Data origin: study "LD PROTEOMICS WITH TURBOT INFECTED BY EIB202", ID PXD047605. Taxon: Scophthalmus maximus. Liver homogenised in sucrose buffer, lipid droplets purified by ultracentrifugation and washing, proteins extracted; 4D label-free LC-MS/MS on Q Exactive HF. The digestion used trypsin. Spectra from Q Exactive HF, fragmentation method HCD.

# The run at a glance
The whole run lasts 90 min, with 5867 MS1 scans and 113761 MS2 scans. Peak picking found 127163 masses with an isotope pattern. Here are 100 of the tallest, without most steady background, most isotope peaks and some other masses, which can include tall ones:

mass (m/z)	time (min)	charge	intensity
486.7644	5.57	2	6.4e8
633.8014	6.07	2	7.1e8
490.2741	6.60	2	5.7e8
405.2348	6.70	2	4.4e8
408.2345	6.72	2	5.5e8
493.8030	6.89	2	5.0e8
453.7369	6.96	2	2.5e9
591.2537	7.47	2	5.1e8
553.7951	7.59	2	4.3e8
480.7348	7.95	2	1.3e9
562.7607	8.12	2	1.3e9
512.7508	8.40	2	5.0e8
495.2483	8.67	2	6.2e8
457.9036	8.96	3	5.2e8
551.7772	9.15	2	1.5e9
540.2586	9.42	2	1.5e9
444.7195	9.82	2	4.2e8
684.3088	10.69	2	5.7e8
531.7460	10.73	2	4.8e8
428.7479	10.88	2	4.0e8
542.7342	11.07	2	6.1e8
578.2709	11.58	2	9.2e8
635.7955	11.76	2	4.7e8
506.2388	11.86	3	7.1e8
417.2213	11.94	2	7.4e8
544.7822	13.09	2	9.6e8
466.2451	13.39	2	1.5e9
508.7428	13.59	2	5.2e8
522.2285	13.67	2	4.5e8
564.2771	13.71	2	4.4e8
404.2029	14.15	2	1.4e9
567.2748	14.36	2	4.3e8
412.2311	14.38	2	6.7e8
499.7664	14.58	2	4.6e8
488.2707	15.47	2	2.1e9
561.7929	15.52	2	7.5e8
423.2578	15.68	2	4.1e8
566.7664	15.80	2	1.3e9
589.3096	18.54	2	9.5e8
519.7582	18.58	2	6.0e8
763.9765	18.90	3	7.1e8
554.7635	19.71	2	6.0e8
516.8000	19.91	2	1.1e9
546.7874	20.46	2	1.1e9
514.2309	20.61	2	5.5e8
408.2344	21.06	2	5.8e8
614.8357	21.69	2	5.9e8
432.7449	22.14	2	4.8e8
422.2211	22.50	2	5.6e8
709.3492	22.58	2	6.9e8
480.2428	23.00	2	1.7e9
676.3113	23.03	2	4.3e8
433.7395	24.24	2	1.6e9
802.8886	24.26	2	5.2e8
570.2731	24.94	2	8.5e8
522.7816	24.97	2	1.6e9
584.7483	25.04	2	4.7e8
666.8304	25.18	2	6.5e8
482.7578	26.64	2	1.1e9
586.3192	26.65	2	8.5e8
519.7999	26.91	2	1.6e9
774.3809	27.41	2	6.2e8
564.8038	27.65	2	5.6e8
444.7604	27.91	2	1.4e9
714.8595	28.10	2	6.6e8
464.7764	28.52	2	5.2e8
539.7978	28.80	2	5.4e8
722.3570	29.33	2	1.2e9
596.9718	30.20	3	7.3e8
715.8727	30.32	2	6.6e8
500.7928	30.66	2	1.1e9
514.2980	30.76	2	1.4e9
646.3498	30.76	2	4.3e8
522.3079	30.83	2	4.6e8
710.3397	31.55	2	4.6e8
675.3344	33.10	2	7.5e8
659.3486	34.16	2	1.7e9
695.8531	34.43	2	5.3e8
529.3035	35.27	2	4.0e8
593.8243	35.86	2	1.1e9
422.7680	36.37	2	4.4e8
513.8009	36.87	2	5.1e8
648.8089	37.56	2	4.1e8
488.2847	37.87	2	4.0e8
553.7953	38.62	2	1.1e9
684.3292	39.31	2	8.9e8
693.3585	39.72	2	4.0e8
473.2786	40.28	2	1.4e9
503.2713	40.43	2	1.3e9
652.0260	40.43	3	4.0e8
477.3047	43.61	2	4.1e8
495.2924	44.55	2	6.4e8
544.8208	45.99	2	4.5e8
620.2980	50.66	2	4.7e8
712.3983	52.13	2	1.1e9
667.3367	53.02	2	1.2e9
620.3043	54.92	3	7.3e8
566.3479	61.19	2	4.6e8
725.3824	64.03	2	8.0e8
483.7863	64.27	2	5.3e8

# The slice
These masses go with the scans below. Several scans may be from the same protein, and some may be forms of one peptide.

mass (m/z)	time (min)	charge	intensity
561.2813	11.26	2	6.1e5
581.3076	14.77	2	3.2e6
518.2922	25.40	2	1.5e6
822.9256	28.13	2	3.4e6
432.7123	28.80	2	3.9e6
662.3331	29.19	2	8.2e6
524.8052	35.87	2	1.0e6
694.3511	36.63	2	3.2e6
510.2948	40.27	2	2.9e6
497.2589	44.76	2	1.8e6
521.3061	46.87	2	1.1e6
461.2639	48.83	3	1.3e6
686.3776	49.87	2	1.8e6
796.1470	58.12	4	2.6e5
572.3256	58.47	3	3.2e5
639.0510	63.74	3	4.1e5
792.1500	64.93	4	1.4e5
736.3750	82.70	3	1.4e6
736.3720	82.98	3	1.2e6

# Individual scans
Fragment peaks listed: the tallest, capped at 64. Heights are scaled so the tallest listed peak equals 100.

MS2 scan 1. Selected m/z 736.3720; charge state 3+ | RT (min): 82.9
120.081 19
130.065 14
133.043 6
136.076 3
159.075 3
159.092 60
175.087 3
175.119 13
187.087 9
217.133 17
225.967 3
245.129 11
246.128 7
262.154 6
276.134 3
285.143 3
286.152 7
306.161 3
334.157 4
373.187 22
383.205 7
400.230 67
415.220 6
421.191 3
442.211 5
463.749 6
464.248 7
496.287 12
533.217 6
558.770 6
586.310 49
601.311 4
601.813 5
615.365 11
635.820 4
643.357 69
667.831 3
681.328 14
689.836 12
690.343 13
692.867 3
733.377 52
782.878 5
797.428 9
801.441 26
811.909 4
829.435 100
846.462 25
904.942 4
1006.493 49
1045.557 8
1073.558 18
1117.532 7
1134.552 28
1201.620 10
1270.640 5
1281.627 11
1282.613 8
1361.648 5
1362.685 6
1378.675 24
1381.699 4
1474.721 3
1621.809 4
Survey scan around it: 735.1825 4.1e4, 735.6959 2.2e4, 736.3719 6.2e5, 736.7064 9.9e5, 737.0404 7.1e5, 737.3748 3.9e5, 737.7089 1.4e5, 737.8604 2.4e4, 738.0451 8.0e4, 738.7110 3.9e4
Putative peptide: REPLFWPFQC(cam)LFWPQR, probability 99%
Source protein: Uncharacterized protein (SMAX5B_022438, A0A2U9C2K1)
Fragment annotation: 175.119 y1 | 400.230 y3 | 586.310 y4 | 733.377 y5 | 846.462 y6 | 1006.493 y7 | 1134.552 y8 | 1281.627 y9 | 1378.675 y10 | 689.836 y10 2+ | 782.878 y11 2+ | 286.152 b2 | 383.205 b3 | 496.287 b4 | 643.357 b5 | 829.435 b6 | 415.220 b6 2+ | 463.749 b7 2+ | 1073.558 b8 | 1201.620 b9 | 601.311 b9 2+ | 1361.648 b10 | 681.328 b10 2+ | 1474.721 b11 | 1621.809 b12 | 285.143 y4-NH3 2+ | 1117.532 y8-NH3 | 615.365 a5 | 801.441 a6 | 1045.557 a8 | 217.133 int(PF-CO) | 245.129 int(PF) | 276.134 int(FQ) | 306.161 int(FW-CO) | 334.157 int(FW) | 373.187 int(PFQ) | 421.191 int(C(cam)LF) | 533.217 int(PFQC(cam)) | 120.081 imm F | 133.043 imm C(cam) | 159.092 imm W | 601.813 b9 2+ M+1 | 690.343 y10 2+ M+1

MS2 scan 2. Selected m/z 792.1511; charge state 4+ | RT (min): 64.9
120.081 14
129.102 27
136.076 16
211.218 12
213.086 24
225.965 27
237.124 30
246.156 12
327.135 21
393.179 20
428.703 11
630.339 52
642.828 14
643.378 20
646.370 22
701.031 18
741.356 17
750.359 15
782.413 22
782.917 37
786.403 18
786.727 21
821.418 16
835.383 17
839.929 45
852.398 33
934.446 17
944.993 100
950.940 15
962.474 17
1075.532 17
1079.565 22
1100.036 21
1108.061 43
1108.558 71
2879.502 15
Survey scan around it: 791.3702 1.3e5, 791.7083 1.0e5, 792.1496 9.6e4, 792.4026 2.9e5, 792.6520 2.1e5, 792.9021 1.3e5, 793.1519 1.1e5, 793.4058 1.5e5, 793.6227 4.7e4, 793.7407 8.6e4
Putative peptide: TYQLTNMVGGPDPLDGTDIHLHFPAGAVTK, probability 90%
Source protein: Lon protease homolog 2, peroxisomal (LONP2, A0A8D3D594)
Fragment annotation: 643.378 y7 | 782.413 y15 2+ | 839.929 y16 2+ | 944.993 y18 2+ | 630.339 y18 3+ | 701.031 y20 3+ | 1079.565 y21 2+ | 1108.061 y22 2+ | 393.179 b3 | 852.398 b7 | 129.102 y1-H2O | 934.446 b8-NH3 | 237.124 a2 | 213.086 int(PD) | 120.081 imm F | 136.076 imm Y | 782.917 y15 2+ M+1 | 1108.558 y22 2+ M+1

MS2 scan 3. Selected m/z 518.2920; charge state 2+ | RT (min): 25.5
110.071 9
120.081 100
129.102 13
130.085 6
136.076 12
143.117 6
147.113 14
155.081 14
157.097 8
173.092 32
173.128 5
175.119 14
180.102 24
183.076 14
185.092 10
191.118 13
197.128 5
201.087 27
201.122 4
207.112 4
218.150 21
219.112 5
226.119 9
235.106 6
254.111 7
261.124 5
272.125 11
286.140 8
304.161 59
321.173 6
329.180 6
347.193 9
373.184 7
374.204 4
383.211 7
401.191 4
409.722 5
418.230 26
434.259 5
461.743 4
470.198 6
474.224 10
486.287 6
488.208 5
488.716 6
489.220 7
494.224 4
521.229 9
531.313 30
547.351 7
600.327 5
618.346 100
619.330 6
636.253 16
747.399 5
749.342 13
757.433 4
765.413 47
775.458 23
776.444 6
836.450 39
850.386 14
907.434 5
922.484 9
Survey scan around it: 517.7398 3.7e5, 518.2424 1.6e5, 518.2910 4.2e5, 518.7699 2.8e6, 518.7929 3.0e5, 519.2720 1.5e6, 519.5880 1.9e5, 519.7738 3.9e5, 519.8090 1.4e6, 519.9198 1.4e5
Putative peptide: LM(ox)EVLLSSK, probability 90%
Source protein: Ankyrin repeat domain 22 (ANKRD22, A0A8D3ARN4)
Fragment annotation: 147.113 y1 | 321.173 y3 | 434.259 y4 | 547.351 y5 | 775.458 y7 | 922.484 y8 | 461.743 y8 2+ | 261.124 b2 | 129.102 y1-H2O | 130.085 y1-NH3 | 757.433 y7-H2O | 197.128 b2-CH4SO | 486.287 prec-CH4SO 2+
Further peaks fit a co-eluting peptide: EAAFSLAEAK (2+, m/z 518.77): 201.087 b2 | 218.150 y2 | 272.125 b3 | 347.193 y3 | 418.230 y4 | 531.313 y5 | 618.346 y6 | 765.413 y7 | 836.450 y8

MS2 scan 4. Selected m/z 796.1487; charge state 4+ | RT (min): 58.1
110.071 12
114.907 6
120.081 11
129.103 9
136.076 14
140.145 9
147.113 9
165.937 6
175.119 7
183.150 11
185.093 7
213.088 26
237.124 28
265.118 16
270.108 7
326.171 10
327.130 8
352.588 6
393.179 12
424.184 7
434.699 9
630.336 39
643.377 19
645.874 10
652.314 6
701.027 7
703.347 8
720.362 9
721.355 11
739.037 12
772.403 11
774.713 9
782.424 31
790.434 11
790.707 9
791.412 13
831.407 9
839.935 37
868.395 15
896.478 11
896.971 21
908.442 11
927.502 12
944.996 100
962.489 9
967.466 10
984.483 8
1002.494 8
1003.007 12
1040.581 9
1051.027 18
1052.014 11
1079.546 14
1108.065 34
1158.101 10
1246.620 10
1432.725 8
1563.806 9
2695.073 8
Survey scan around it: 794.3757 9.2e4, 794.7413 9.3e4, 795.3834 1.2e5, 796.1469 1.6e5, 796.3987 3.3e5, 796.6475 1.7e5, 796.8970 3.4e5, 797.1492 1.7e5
Relative to scan 2, the neutral mass is about 15.99 Da heavier. Recurring here: scan 2's y7, y15 2+, y16 2+, y18 2+, y18 3+, y20 3+, y21 2+ and y22 2+. Moved by the same mass: scan 2's b7 to 868.395.
Putative peptide: TYQLTNM(ox)VGGPDPLDGTDIHLHFPAGAVTK, probability 99%
Source protein: Lon protease homolog 2, peroxisomal (LONP2, A0A8D3D594)
Fragment annotation: 147.113 y1 | 643.377 y7 | 790.434 y8 | 927.502 y9 | 1040.581 y10 | 645.874 y12 2+ | 1563.806 y15 | 782.424 y15 2+ | 839.935 y16 2+ | 896.478 y17 2+ | 944.996 y18 2+ | 630.336 y18 3+ | 1002.494 y19 2+ | 1051.027 y20 2+ | 701.027 y20 3+ | 1079.546 y21 2+ | 1108.065 y22 2+ | 739.037 y22 3+ | 265.118 b2 | 393.179 b3 | 721.355 b6 | 868.395 b7 | 967.466 b8 | 129.103 y1-H2O | 831.407 y16-NH3 2+ | 703.347 b6-H2O | 237.124 a2 | 185.093 int(PD-CO) | 213.088 int(PD) | 270.108 int(GPD) | 326.171 int(DPL) | 327.130 int(GGPD) | 110.071 imm H | 120.081 imm F | 136.076 imm Y

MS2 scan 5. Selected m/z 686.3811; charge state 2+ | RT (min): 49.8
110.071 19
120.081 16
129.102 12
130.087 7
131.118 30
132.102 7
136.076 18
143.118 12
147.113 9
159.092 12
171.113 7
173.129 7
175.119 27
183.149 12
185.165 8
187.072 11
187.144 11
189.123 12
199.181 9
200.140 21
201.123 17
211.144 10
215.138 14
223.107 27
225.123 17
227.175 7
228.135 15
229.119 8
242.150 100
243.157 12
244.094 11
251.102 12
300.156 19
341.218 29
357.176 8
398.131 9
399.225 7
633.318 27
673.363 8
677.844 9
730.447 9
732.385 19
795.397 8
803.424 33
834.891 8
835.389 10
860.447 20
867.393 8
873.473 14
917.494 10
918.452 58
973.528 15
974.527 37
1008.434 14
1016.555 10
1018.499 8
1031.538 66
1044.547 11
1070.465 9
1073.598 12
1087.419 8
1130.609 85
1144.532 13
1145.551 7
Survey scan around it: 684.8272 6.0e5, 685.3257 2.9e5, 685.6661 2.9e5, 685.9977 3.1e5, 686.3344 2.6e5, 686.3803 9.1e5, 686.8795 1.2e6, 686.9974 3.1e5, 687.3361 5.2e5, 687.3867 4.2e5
Putative peptide: LQVLDAVSLEER, probability 99%
Source protein: Lon protease homolog 2, peroxisomal (LONP2, A0A8D3D594)
Fragment annotation: 175.119 y1 | 633.318 y5 | 732.385 y6 | 803.424 y7 | 918.452 y8 | 1031.538 y9 | 1130.609 y10 | 242.150 b2 | 341.218 b3 | 225.123 b2-NH3 | 143.118 int(AV-CO) | 171.113 int(AV) | 173.129 int(SL-CO) | 187.072 int(DA) | 200.140 int(QV-CO) | 201.123 int(SL) | 228.135 int(QV) | 229.119 int(LD) | 300.156 int(LDA) | 399.225 int(VLDA)

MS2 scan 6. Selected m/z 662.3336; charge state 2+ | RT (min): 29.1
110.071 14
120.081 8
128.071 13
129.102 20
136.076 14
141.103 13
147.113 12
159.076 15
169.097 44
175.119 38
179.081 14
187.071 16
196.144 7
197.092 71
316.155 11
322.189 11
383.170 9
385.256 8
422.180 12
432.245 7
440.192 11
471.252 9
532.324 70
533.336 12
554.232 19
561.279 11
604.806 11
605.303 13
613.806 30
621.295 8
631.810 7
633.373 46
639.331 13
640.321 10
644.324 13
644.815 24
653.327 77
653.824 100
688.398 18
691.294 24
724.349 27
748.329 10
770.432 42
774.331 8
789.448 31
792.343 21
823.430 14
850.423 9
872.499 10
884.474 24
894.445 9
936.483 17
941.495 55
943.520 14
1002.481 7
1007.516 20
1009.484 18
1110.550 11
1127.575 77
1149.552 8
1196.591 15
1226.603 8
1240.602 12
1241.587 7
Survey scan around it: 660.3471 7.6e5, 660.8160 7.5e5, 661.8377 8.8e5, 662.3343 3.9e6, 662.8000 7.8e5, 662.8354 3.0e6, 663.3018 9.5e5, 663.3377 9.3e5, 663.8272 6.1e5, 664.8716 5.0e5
Putative peptide: SDIAM(ox)TGEITLR at M+1, probability 80%
Source protein: Lon protease homolog 2, peroxisomal (LONP2, A0A8D3D594), if the peptide is right
Fragment annotation: 175.119 y1 | 688.398 y6 | 789.448 y7 | 936.483 y8 | 1007.516 y9 | 943.520 y9-CH4SO | 653.327 prec-NH3 2+ | 653.824 prec-NH3 2+ M+1

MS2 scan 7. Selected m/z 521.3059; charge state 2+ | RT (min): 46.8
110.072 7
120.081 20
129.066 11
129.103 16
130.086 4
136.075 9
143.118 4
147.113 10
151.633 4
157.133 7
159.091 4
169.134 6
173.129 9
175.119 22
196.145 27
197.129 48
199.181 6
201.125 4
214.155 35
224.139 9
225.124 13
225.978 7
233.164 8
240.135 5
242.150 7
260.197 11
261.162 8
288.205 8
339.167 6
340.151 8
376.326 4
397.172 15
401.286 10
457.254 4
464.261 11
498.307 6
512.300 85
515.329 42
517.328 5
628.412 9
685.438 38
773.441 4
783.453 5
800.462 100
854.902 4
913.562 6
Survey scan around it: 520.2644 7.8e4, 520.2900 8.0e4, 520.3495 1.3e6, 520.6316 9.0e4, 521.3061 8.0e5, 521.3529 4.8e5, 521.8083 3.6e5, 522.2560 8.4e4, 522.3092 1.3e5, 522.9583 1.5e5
Putative peptide: QIDGLNLLR, probability 99%
Source protein: Lon protease homolog 2, peroxisomal (LONP2, A0A8D3D594)
Fragment annotation: 175.119 y1 | 288.205 y2 | 401.286 y3 | 515.329 y4 | 628.412 y5 | 685.438 y6 | 800.462 y7 | 913.562 y8 | 242.150 b2 | 498.307 y4-NH3 | 224.139 b2-H2O | 225.124 b2-NH3 | 339.167 b3-H2O | 340.151 b3-NH3 | 397.172 b4-NH3 | 214.155 a2 | 512.300 prec-H2O 2+

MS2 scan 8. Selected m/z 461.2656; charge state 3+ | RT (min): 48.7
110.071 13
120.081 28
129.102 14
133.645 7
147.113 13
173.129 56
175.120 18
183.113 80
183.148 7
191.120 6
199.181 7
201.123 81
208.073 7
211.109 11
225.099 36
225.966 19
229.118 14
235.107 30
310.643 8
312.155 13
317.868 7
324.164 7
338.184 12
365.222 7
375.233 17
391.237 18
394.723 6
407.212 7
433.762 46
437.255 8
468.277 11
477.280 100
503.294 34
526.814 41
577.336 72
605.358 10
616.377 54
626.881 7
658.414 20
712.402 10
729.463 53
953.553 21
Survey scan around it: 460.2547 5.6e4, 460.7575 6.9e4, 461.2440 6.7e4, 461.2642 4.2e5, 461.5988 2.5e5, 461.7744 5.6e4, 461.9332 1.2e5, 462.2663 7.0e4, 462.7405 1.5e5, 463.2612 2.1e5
Putative peptide: EVTVSHLLQSLR, probability 99%
Source protein: Optineurin (F2P81_018561, A0A6A4S2L9)
Fragment annotation: 175.120 y1 | 375.233 y3 | 503.294 y4 | 616.377 y5 | 729.463 y6 | 433.762 y7 2+ | 953.553 y8 | 477.280 y8 2+ | 526.814 y9 2+ | 577.336 y10 2+ | 229.118 b2 | 468.277 y8-H2O 2+ | 211.109 b2-H2O | 312.155 b3-H2O | 201.123 a2 | 225.099 int(SH) | 324.164 int(VSH) | 338.184 int(SHL) | 110.071 imm H

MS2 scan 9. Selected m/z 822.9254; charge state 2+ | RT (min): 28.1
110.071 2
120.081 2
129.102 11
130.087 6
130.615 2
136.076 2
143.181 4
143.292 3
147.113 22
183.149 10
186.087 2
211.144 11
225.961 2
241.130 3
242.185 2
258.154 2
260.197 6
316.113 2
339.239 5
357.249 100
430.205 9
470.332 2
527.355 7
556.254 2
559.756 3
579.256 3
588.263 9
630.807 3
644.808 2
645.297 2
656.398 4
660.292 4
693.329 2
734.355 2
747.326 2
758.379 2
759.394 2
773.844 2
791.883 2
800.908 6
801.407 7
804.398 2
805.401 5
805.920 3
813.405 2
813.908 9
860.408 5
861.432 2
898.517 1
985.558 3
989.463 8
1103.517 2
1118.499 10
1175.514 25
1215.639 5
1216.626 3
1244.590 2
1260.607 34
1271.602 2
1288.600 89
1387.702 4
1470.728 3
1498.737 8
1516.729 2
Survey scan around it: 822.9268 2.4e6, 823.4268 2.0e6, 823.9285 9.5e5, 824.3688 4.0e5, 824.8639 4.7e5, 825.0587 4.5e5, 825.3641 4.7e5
Putative peptide: TRGDTESLEEGIPLK, probability 99%
Source protein: Uncharacterized protein (SMAX5B_022438, A0A2U9C2K1)
Fragment annotation: 147.113 y1 | 260.197 y2 | 357.249 y3 | 470.332 y4 | 527.355 y5 | 656.398 y6 | 898.517 y8 | 985.558 y9 | 1215.639 y11 | 1387.702 y13 | 258.154 b2 | 430.205 b4 | 660.292 b6 | 747.326 b7 | 860.408 b8 | 989.463 b9 | 1118.499 b10 | 559.756 b10 2+ | 1175.514 b11 | 588.263 b11 2+ | 1288.600 b12 | 644.808 b12 2+ | 693.329 b13 2+ | 1498.737 b14 | 129.102 y1-H2O | 130.087 y1-NH3 | 242.185 y2-H2O | 339.239 y3-H2O | 241.130 b2-NH3 | 579.256 b11-H2O 2+ | 1260.607 a12 | 813.908 prec-H2O 2+ | 183.149 int(IP-CO) | 211.144 int(IP) | 316.113 int(EEG)

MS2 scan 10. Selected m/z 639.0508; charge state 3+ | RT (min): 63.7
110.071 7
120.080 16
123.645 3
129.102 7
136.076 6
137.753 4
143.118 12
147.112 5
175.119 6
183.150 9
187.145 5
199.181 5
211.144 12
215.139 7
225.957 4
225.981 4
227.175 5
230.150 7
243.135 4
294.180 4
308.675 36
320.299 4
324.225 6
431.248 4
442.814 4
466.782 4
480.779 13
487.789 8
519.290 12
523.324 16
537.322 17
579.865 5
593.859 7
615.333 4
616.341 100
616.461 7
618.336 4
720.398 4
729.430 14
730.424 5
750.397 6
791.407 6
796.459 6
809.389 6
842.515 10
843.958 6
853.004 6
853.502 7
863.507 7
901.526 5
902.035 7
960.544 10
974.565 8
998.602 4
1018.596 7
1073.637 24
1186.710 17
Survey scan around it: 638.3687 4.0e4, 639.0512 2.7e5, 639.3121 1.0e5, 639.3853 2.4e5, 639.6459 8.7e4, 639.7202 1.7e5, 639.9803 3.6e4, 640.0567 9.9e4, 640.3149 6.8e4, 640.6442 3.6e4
Putative peptide: LPLLLTHEGVLLPGSTVR, probability 99%
Source protein: Lon protease homolog 2, peroxisomal (LONP2, A0A8D3D594)
Fragment annotation: 175.119 y1 | 519.290 y5 | 616.341 y6 | 308.675 y6 2+ | 729.430 y7 | 842.515 y8 | 998.602 y10 | 796.459 y15 2+ | 853.004 y16 2+ | 901.526 y17 2+ | 211.144 b2 | 324.225 b3 | 974.565 b9 | 487.789 b9 2+ | 1073.637 b10 | 537.322 b10 2+ | 1186.710 b11 | 593.859 b11 2+ | 183.150 a2 | 187.145 int(LT-CO) | 199.181 int(LL-CO) | 215.139 int(LT) | 227.175 int(LL) | 110.071 imm H | 853.502 y16 2+ M+1 | 902.035 y17 2+ M+1

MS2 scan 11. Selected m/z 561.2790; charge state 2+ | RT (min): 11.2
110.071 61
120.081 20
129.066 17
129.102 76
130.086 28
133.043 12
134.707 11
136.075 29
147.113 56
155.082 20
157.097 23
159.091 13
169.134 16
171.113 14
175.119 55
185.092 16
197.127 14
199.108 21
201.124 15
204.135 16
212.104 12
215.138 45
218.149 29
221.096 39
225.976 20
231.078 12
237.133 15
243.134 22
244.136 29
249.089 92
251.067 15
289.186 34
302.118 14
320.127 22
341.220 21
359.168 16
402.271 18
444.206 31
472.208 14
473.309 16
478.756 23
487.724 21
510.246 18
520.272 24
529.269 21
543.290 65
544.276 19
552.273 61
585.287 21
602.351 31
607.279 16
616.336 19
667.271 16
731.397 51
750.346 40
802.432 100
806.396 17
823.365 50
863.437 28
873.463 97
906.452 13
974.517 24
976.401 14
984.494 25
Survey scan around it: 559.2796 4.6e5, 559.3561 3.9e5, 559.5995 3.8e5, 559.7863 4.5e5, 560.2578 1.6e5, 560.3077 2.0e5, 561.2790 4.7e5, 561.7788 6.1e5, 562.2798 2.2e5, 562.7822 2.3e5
Putative peptide: M(ox)TAAEEALAAK, probability 99%
Source protein: Optineurin (F2P81_018561, A0A6A4S2L9)
Fragment annotation: 147.113 y1 | 218.149 y2 | 289.186 y3 | 402.271 y4 | 473.309 y5 | 602.351 y6 | 731.397 y7 | 802.432 y8 | 873.463 y9 | 974.517 y10 | 249.089 b2 | 320.127 b3 | 129.102 y1-H2O | 130.086 y1-NH3 | 201.124 y2-NH3 | 478.756 y10-H2O 2+ | 185.092 b2-CH4SO | 231.078 b2-H2O | 302.118 b3-H2O | 221.096 a2 | 552.273 prec-H2O 2+

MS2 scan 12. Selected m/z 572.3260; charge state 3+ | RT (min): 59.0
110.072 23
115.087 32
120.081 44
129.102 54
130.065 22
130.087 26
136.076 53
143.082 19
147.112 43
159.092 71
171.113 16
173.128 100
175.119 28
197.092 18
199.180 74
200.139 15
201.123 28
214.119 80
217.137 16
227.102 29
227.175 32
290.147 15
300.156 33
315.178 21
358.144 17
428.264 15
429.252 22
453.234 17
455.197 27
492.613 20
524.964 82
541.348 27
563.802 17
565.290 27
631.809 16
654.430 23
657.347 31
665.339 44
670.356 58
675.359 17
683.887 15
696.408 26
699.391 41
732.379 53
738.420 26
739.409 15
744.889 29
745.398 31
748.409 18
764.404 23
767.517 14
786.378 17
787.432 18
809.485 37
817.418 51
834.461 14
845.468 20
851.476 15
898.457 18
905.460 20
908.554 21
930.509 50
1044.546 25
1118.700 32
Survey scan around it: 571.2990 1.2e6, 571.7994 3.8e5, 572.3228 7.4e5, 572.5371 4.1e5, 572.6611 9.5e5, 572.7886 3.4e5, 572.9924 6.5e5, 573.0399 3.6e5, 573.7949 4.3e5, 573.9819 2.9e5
Putative peptide: AAPPEMPIVIDHIALK, probability 90%
Source protein: Lon protease homolog 2, peroxisomal (LONP2, A0A8D3D594)
Fragment annotation: 147.112 y1 | 696.408 y6 | 809.485 y7 | 908.554 y8 | 1118.700 y10 | 738.420 y13 2+ | 492.613 y13 3+ | 524.964 y14 3+ | 143.082 b2 | 129.102 y1-H2O | 130.087 y1-NH3 | 115.087 a2 | 110.072 imm H

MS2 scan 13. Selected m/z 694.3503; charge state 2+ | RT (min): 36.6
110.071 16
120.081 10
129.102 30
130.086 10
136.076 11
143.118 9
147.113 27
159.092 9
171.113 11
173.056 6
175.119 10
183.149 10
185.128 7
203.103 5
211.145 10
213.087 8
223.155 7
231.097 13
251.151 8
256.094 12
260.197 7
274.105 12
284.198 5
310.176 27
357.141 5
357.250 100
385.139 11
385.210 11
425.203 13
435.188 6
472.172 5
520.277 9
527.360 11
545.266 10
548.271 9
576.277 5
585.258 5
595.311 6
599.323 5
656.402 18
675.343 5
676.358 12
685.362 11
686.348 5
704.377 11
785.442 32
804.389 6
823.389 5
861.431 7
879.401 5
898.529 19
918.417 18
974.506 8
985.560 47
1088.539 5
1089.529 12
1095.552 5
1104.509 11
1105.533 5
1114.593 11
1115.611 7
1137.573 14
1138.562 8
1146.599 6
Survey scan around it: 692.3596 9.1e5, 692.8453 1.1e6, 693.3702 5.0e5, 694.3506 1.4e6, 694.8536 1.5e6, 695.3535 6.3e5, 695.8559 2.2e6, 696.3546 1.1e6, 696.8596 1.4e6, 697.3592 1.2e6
Compared with scan 9, this peptide measures about 257.15 Da lighter. Shared peaks include that scan's y1, y2, y3, y5, y6, y8 and y9. Shifted by that mass: scan 9's b4 to 173.056 (b2 here).
Putative peptide: GDTESLEEGIPLK, probability 99%
Source protein: Uncharacterized protein (SMAX5B_022438, A0A2U9C2K1)
Fragment annotation: 147.113 y1 | 260.197 y2 | 357.250 y3 | 527.360 y5 | 656.402 y6 | 785.442 y7 | 898.529 y8 | 985.560 y9 | 1114.593 y10 | 173.056 b2 | 274.105 b3 | 129.102 y1-H2O | 130.086 y1-NH3 | 599.323 y11-H2O 2+ | 256.094 b3-H2O | 385.139 b4-H2O | 472.172 b5-H2O | 585.258 b6-H2O | 143.118 int(GI-CO) | 171.113 int(GI) | 183.149 int(IP-CO) | 203.103 int(TE-CO) | 211.145 int(IP) | 213.087 int(TE-H2O) | 231.097 int(TE)

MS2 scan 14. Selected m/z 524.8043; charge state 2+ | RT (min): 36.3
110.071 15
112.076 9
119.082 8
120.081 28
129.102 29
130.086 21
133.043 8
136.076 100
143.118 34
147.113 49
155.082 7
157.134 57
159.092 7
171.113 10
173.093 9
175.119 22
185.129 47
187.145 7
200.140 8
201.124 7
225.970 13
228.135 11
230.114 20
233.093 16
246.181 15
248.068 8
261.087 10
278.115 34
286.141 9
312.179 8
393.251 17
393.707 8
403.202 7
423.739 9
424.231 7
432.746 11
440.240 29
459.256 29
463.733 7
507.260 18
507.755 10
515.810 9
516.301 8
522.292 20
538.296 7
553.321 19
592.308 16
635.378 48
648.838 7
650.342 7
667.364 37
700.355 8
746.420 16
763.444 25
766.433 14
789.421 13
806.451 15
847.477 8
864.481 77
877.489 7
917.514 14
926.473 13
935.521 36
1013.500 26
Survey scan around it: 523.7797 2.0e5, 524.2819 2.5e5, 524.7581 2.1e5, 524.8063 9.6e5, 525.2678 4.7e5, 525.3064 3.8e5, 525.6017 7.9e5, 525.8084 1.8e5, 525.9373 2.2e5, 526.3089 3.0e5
Putative peptide: LATQLEFVK, probability 99%
Source protein: Optineurin (F2P81_018561, A0A6A4S2L9)
Fragment annotation: 147.113 y1 | 246.181 y2 | 393.251 y3 | 522.292 y4 | 635.378 y5 | 864.481 y7 | 432.746 y7 2+ | 935.521 y8 | 185.129 b2 | 129.102 y1-H2O | 130.086 y1-NH3 | 423.739 y7-H2O 2+ | 424.231 y7-NH3 2+ | 917.514 y8-H2O | 459.256 y8-H2O 2+ | 157.134 a2 | 155.082 int(AT-H2O) | 173.093 int(AT) | 230.114 int(TQ) | 120.081 imm F
Further peaks fit a co-eluting peptide: YNLGISC(cam)VNLGAHR (3+, m/z 525.27): 175.119 y1 | 278.115 b2 | 312.179 y2 | 440.240 y4 | 553.321 y5 | 667.364 y6 | 766.433 y7 | 1013.500 y9

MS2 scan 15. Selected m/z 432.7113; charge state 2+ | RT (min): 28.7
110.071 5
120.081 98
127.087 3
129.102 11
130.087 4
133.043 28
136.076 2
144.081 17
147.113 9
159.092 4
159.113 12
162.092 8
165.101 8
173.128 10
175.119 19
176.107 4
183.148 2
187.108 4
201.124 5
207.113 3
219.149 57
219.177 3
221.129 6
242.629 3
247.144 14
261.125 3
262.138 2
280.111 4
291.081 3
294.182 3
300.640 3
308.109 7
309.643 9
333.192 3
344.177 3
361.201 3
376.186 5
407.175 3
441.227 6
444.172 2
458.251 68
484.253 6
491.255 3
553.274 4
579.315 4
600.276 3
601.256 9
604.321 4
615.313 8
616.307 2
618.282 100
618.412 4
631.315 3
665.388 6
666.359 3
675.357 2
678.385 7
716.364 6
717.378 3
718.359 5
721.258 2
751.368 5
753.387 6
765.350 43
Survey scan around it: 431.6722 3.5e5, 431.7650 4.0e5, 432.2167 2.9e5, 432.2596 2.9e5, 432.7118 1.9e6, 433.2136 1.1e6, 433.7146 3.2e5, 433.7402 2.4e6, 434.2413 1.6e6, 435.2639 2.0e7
Putative peptide: no confident match

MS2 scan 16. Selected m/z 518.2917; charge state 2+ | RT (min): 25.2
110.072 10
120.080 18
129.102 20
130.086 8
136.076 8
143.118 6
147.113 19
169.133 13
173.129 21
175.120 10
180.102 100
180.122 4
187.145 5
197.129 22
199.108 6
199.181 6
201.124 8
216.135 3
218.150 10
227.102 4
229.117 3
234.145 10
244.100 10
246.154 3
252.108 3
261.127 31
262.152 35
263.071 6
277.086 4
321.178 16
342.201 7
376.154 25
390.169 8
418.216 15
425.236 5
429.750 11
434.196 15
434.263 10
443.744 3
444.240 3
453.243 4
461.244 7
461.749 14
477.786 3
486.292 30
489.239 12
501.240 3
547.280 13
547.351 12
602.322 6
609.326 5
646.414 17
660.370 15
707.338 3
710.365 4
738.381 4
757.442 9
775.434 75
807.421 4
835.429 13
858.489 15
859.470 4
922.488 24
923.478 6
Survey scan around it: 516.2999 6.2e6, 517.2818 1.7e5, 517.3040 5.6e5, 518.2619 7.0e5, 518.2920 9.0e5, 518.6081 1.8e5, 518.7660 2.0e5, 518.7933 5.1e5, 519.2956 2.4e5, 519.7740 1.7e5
The same precursor as scan 3 and at about the same time. Recurring here: scan 3's b2, y1, y3, y4, y5, y8 and y8 2+.
Putative peptide: LM(ox)EVLLSSK, probability 99%
Source protein: Ankyrin repeat domain 22 (ANKRD22, A0A8D3ARN4)
Fragment annotation: 147.113 y1 | 234.145 y2 | 321.178 y3 | 434.263 y4 | 547.351 y5 | 646.414 y6 | 922.488 y8 | 461.749 y8 2+ | 261.127 b2 | 390.169 b3 | 489.239 b4 | 602.322 b5 | 129.102 y1-H2O | 130.086 y1-NH3 | 216.135 y2-H2O | 757.442 y7-H2O | 858.489 y8-CH4SO | 429.750 y8-CH4SO 2+ | 453.243 y8-NH3 2+ | 197.129 b2-CH4SO | 461.244 a4 | 486.292 prec-CH4SO 2+ | 342.201 int(EVL) | 376.154 int(M(ox)EV)

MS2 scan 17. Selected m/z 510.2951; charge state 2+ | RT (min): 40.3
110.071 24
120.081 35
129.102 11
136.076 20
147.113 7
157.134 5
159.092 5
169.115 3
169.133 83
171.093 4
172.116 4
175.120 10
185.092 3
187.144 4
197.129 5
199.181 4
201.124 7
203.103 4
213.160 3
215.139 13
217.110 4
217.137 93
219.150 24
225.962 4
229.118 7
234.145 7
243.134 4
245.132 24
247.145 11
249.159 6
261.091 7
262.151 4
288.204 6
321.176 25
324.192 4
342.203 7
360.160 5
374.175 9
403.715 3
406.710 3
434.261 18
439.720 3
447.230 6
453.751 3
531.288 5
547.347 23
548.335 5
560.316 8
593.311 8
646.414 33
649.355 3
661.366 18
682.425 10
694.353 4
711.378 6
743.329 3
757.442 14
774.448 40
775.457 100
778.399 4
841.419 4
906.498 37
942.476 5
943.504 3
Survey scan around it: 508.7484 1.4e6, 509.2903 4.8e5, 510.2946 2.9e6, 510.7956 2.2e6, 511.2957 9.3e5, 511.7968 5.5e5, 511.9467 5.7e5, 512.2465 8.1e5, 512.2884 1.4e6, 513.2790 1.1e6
Against scan 16, this peptide measures about 15.99 Da lighter. Shared peaks include scan 16's y1, y2, y3, y4, y5 and y6. Shifted by that mass, divided by the ion's charge: that scan's b2 to 245.132, b3 to 374.175, y8 to 906.498, y8 2+ to 453.751.
Putative peptide: LMEVLLSSK, probability 99%
Source protein: Ankyrin repeat domain 22 (ANKRD22, A0A8D3ARN4)
Fragment annotation: 147.113 y1 | 234.145 y2 | 321.176 y3 | 434.261 y4 | 547.347 y5 | 646.414 y6 | 775.457 y7 | 906.498 y8 | 453.751 y8 2+ | 245.132 b2 | 374.175 b3 | 129.102 y1-H2O | 757.442 y7-H2O | 217.137 a2 | 201.124 int(LS) | 213.160 int(VL) | 229.118 int(EV) | 261.091 int(ME) | 324.192 int(EVL-H2O) | 342.203 int(EVL) | 360.160 int(MEV)
Further peaks fit a co-eluting peptide: FVLTLANSR (2+, m/z 510.80): 175.120 y1 | 247.145 b2 | 262.151 y2 | 447.230 y4 | 560.316 y5 | 661.366 y6 | 774.448 y7

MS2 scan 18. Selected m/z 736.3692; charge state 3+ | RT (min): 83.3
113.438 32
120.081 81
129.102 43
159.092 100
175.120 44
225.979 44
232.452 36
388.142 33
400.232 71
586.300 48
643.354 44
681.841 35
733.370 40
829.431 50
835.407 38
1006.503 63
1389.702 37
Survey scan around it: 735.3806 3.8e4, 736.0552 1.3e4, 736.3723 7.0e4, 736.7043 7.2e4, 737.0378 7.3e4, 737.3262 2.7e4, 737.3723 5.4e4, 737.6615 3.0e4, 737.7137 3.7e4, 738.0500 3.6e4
Same precursor as scan 1 and at about the same time. The peaks in common include scan 1's b5, b6, y1, y3, y4, y5 and y7.
Putative peptide: REPLFWPFQC(cam)LFWPQR, probability 90%
Source protein: Uncharacterized protein (SMAX5B_022438, A0A2U9C2K1)
Fragment annotation: 175.120 y1 | 400.232 y3 | 586.300 y4 | 733.370 y5 | 1006.503 y7 | 643.354 b5 | 829.431 b6 | 120.081 imm F | 159.092 imm W

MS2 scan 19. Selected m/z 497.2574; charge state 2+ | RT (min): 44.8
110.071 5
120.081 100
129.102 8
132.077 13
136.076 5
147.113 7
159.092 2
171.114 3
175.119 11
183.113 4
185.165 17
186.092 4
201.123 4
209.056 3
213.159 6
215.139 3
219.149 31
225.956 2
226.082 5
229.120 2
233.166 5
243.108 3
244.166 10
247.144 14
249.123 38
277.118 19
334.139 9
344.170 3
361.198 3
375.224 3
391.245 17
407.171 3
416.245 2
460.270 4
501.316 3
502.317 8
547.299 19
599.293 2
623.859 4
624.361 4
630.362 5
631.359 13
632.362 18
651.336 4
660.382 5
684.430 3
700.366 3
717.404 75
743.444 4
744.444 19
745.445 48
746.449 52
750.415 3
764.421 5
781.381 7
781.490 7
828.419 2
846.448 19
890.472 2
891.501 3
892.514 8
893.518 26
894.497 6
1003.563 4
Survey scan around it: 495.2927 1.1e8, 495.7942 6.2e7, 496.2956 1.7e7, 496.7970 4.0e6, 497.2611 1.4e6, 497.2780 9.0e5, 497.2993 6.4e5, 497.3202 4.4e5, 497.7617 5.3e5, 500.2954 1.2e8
Putative peptide: FEGLSVWR, probability 90%
Source protein: Optineurin (F2P81_018561, A0A6A4S2L9)
Fragment annotation: 175.119 y1 | 361.198 y2 | 460.270 y3 | 547.299 y4 | 660.382 y5 | 717.404 y6 | 846.448 y7 | 277.118 b2 | 334.139 b3 | 344.170 y2-NH3 | 249.123 a2 | 171.114 int(GL) | 183.113 int(LS-H2O) | 201.123 int(LS) | 120.081 imm F | 159.092 imm W

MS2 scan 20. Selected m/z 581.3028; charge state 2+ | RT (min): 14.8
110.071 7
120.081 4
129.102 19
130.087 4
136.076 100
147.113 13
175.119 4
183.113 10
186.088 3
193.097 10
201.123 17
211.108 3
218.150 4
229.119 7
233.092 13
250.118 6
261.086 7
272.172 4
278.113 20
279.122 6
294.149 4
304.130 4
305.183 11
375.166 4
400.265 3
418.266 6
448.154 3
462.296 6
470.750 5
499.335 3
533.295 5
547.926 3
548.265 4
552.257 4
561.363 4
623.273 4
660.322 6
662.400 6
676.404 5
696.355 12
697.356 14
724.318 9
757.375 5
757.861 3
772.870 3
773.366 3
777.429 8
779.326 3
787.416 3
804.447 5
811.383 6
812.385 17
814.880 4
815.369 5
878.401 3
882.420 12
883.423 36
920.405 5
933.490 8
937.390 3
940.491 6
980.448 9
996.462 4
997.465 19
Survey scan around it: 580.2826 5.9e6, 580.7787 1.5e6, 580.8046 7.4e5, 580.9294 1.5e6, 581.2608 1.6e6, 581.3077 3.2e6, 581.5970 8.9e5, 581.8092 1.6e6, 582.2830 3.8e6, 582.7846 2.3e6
Putative peptide: EVEQDVTTLK, probability 99%
Source protein: Optineurin (F2P81_018561, A0A6A4S2L9)
Fragment annotation: 147.113 y1 | 462.296 y4 | 561.363 y5 | 804.447 y7 | 933.490 y8 | 229.119 b2 | 129.102 y1-H2O | 130.087 y1-NH3 | 787.416 y7-NH3 | 211.108 b2-H2O | 201.123 a2

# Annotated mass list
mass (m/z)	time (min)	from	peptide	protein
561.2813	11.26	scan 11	M(ox)TAAEEALAAK	Optineurin (A0A6A4S2L9)
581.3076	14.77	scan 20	EVEQDVTTLK	Optineurin (A0A6A4S2L9)
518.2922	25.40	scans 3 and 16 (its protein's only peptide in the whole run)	LM(ox)EVLLSSK	ANKRD22 (rests on one peptide)
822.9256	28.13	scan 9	TRGDTESLEEGIPLK	Uncharacterized protein (A0A2U9C2K1)
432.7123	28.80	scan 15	unlabelled	-
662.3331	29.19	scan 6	SDIAM(ox)TGEITLR at M+1 (uncertain)	LONP2, if the peptide is right
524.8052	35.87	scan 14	LATQLEFVK	Optineurin (A0A6A4S2L9)
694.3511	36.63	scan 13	GDTESLEEGIPLK	Uncharacterized protein (A0A2U9C2K1)
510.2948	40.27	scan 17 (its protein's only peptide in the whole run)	LMEVLLSSK	ANKRD22 (rests on one peptide)
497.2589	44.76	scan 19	FEGLSVWR	Optineurin (A0A6A4S2L9)
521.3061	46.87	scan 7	QIDGLNLLR	LONP2
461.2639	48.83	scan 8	EVTVSHLLQSLR	Optineurin (A0A6A4S2L9)
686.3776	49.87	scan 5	LQVLDAVSLEER	LONP2
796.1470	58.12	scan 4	TYQLTNM(ox)VGGPDPLDGTDIHLHFPAGAVTK	LONP2
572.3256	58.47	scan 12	AAPPEMPIVIDHIALK	LONP2
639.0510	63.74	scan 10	LPLLLTHEGVLLPGSTVR	LONP2
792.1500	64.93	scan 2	TYQLTNMVGGPDPLDGTDIHLHFPAGAVTK	LONP2
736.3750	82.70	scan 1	REPLFWPFQC(cam)LFWPQR	Uncharacterized protein (A0A2U9C2K1)
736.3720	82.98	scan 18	REPLFWPFQC(cam)LFWPQR	Uncharacterized protein (A0A2U9C2K1)

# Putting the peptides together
- Scans 1, 9, 13 and 18: 3 peptides of Uncharacterized protein (SMAX5B_022438, A0A2U9C2K1). These scans cover residues 123-138 and 153-167 of its 186 residues.
- Scans 2, 4, 5, 7, 10 and 12: 5 peptides of Lon protease homolog 2, peroxisomal (LONP2, A0A8D3D594). These scans cover residues 13-30, 204-215, 226-234, 614-629 and 704-733 of its 849 residues. Scan 6 may belong here too.
- Scans 8, 11, 14, 19 and 20: 5 peptides of Optineurin (F2P81_018561, A0A6A4S2L9). These scans cover residues 95-102, 183-194, 286-295, 377-387 and 439-447 of its 1136 residues.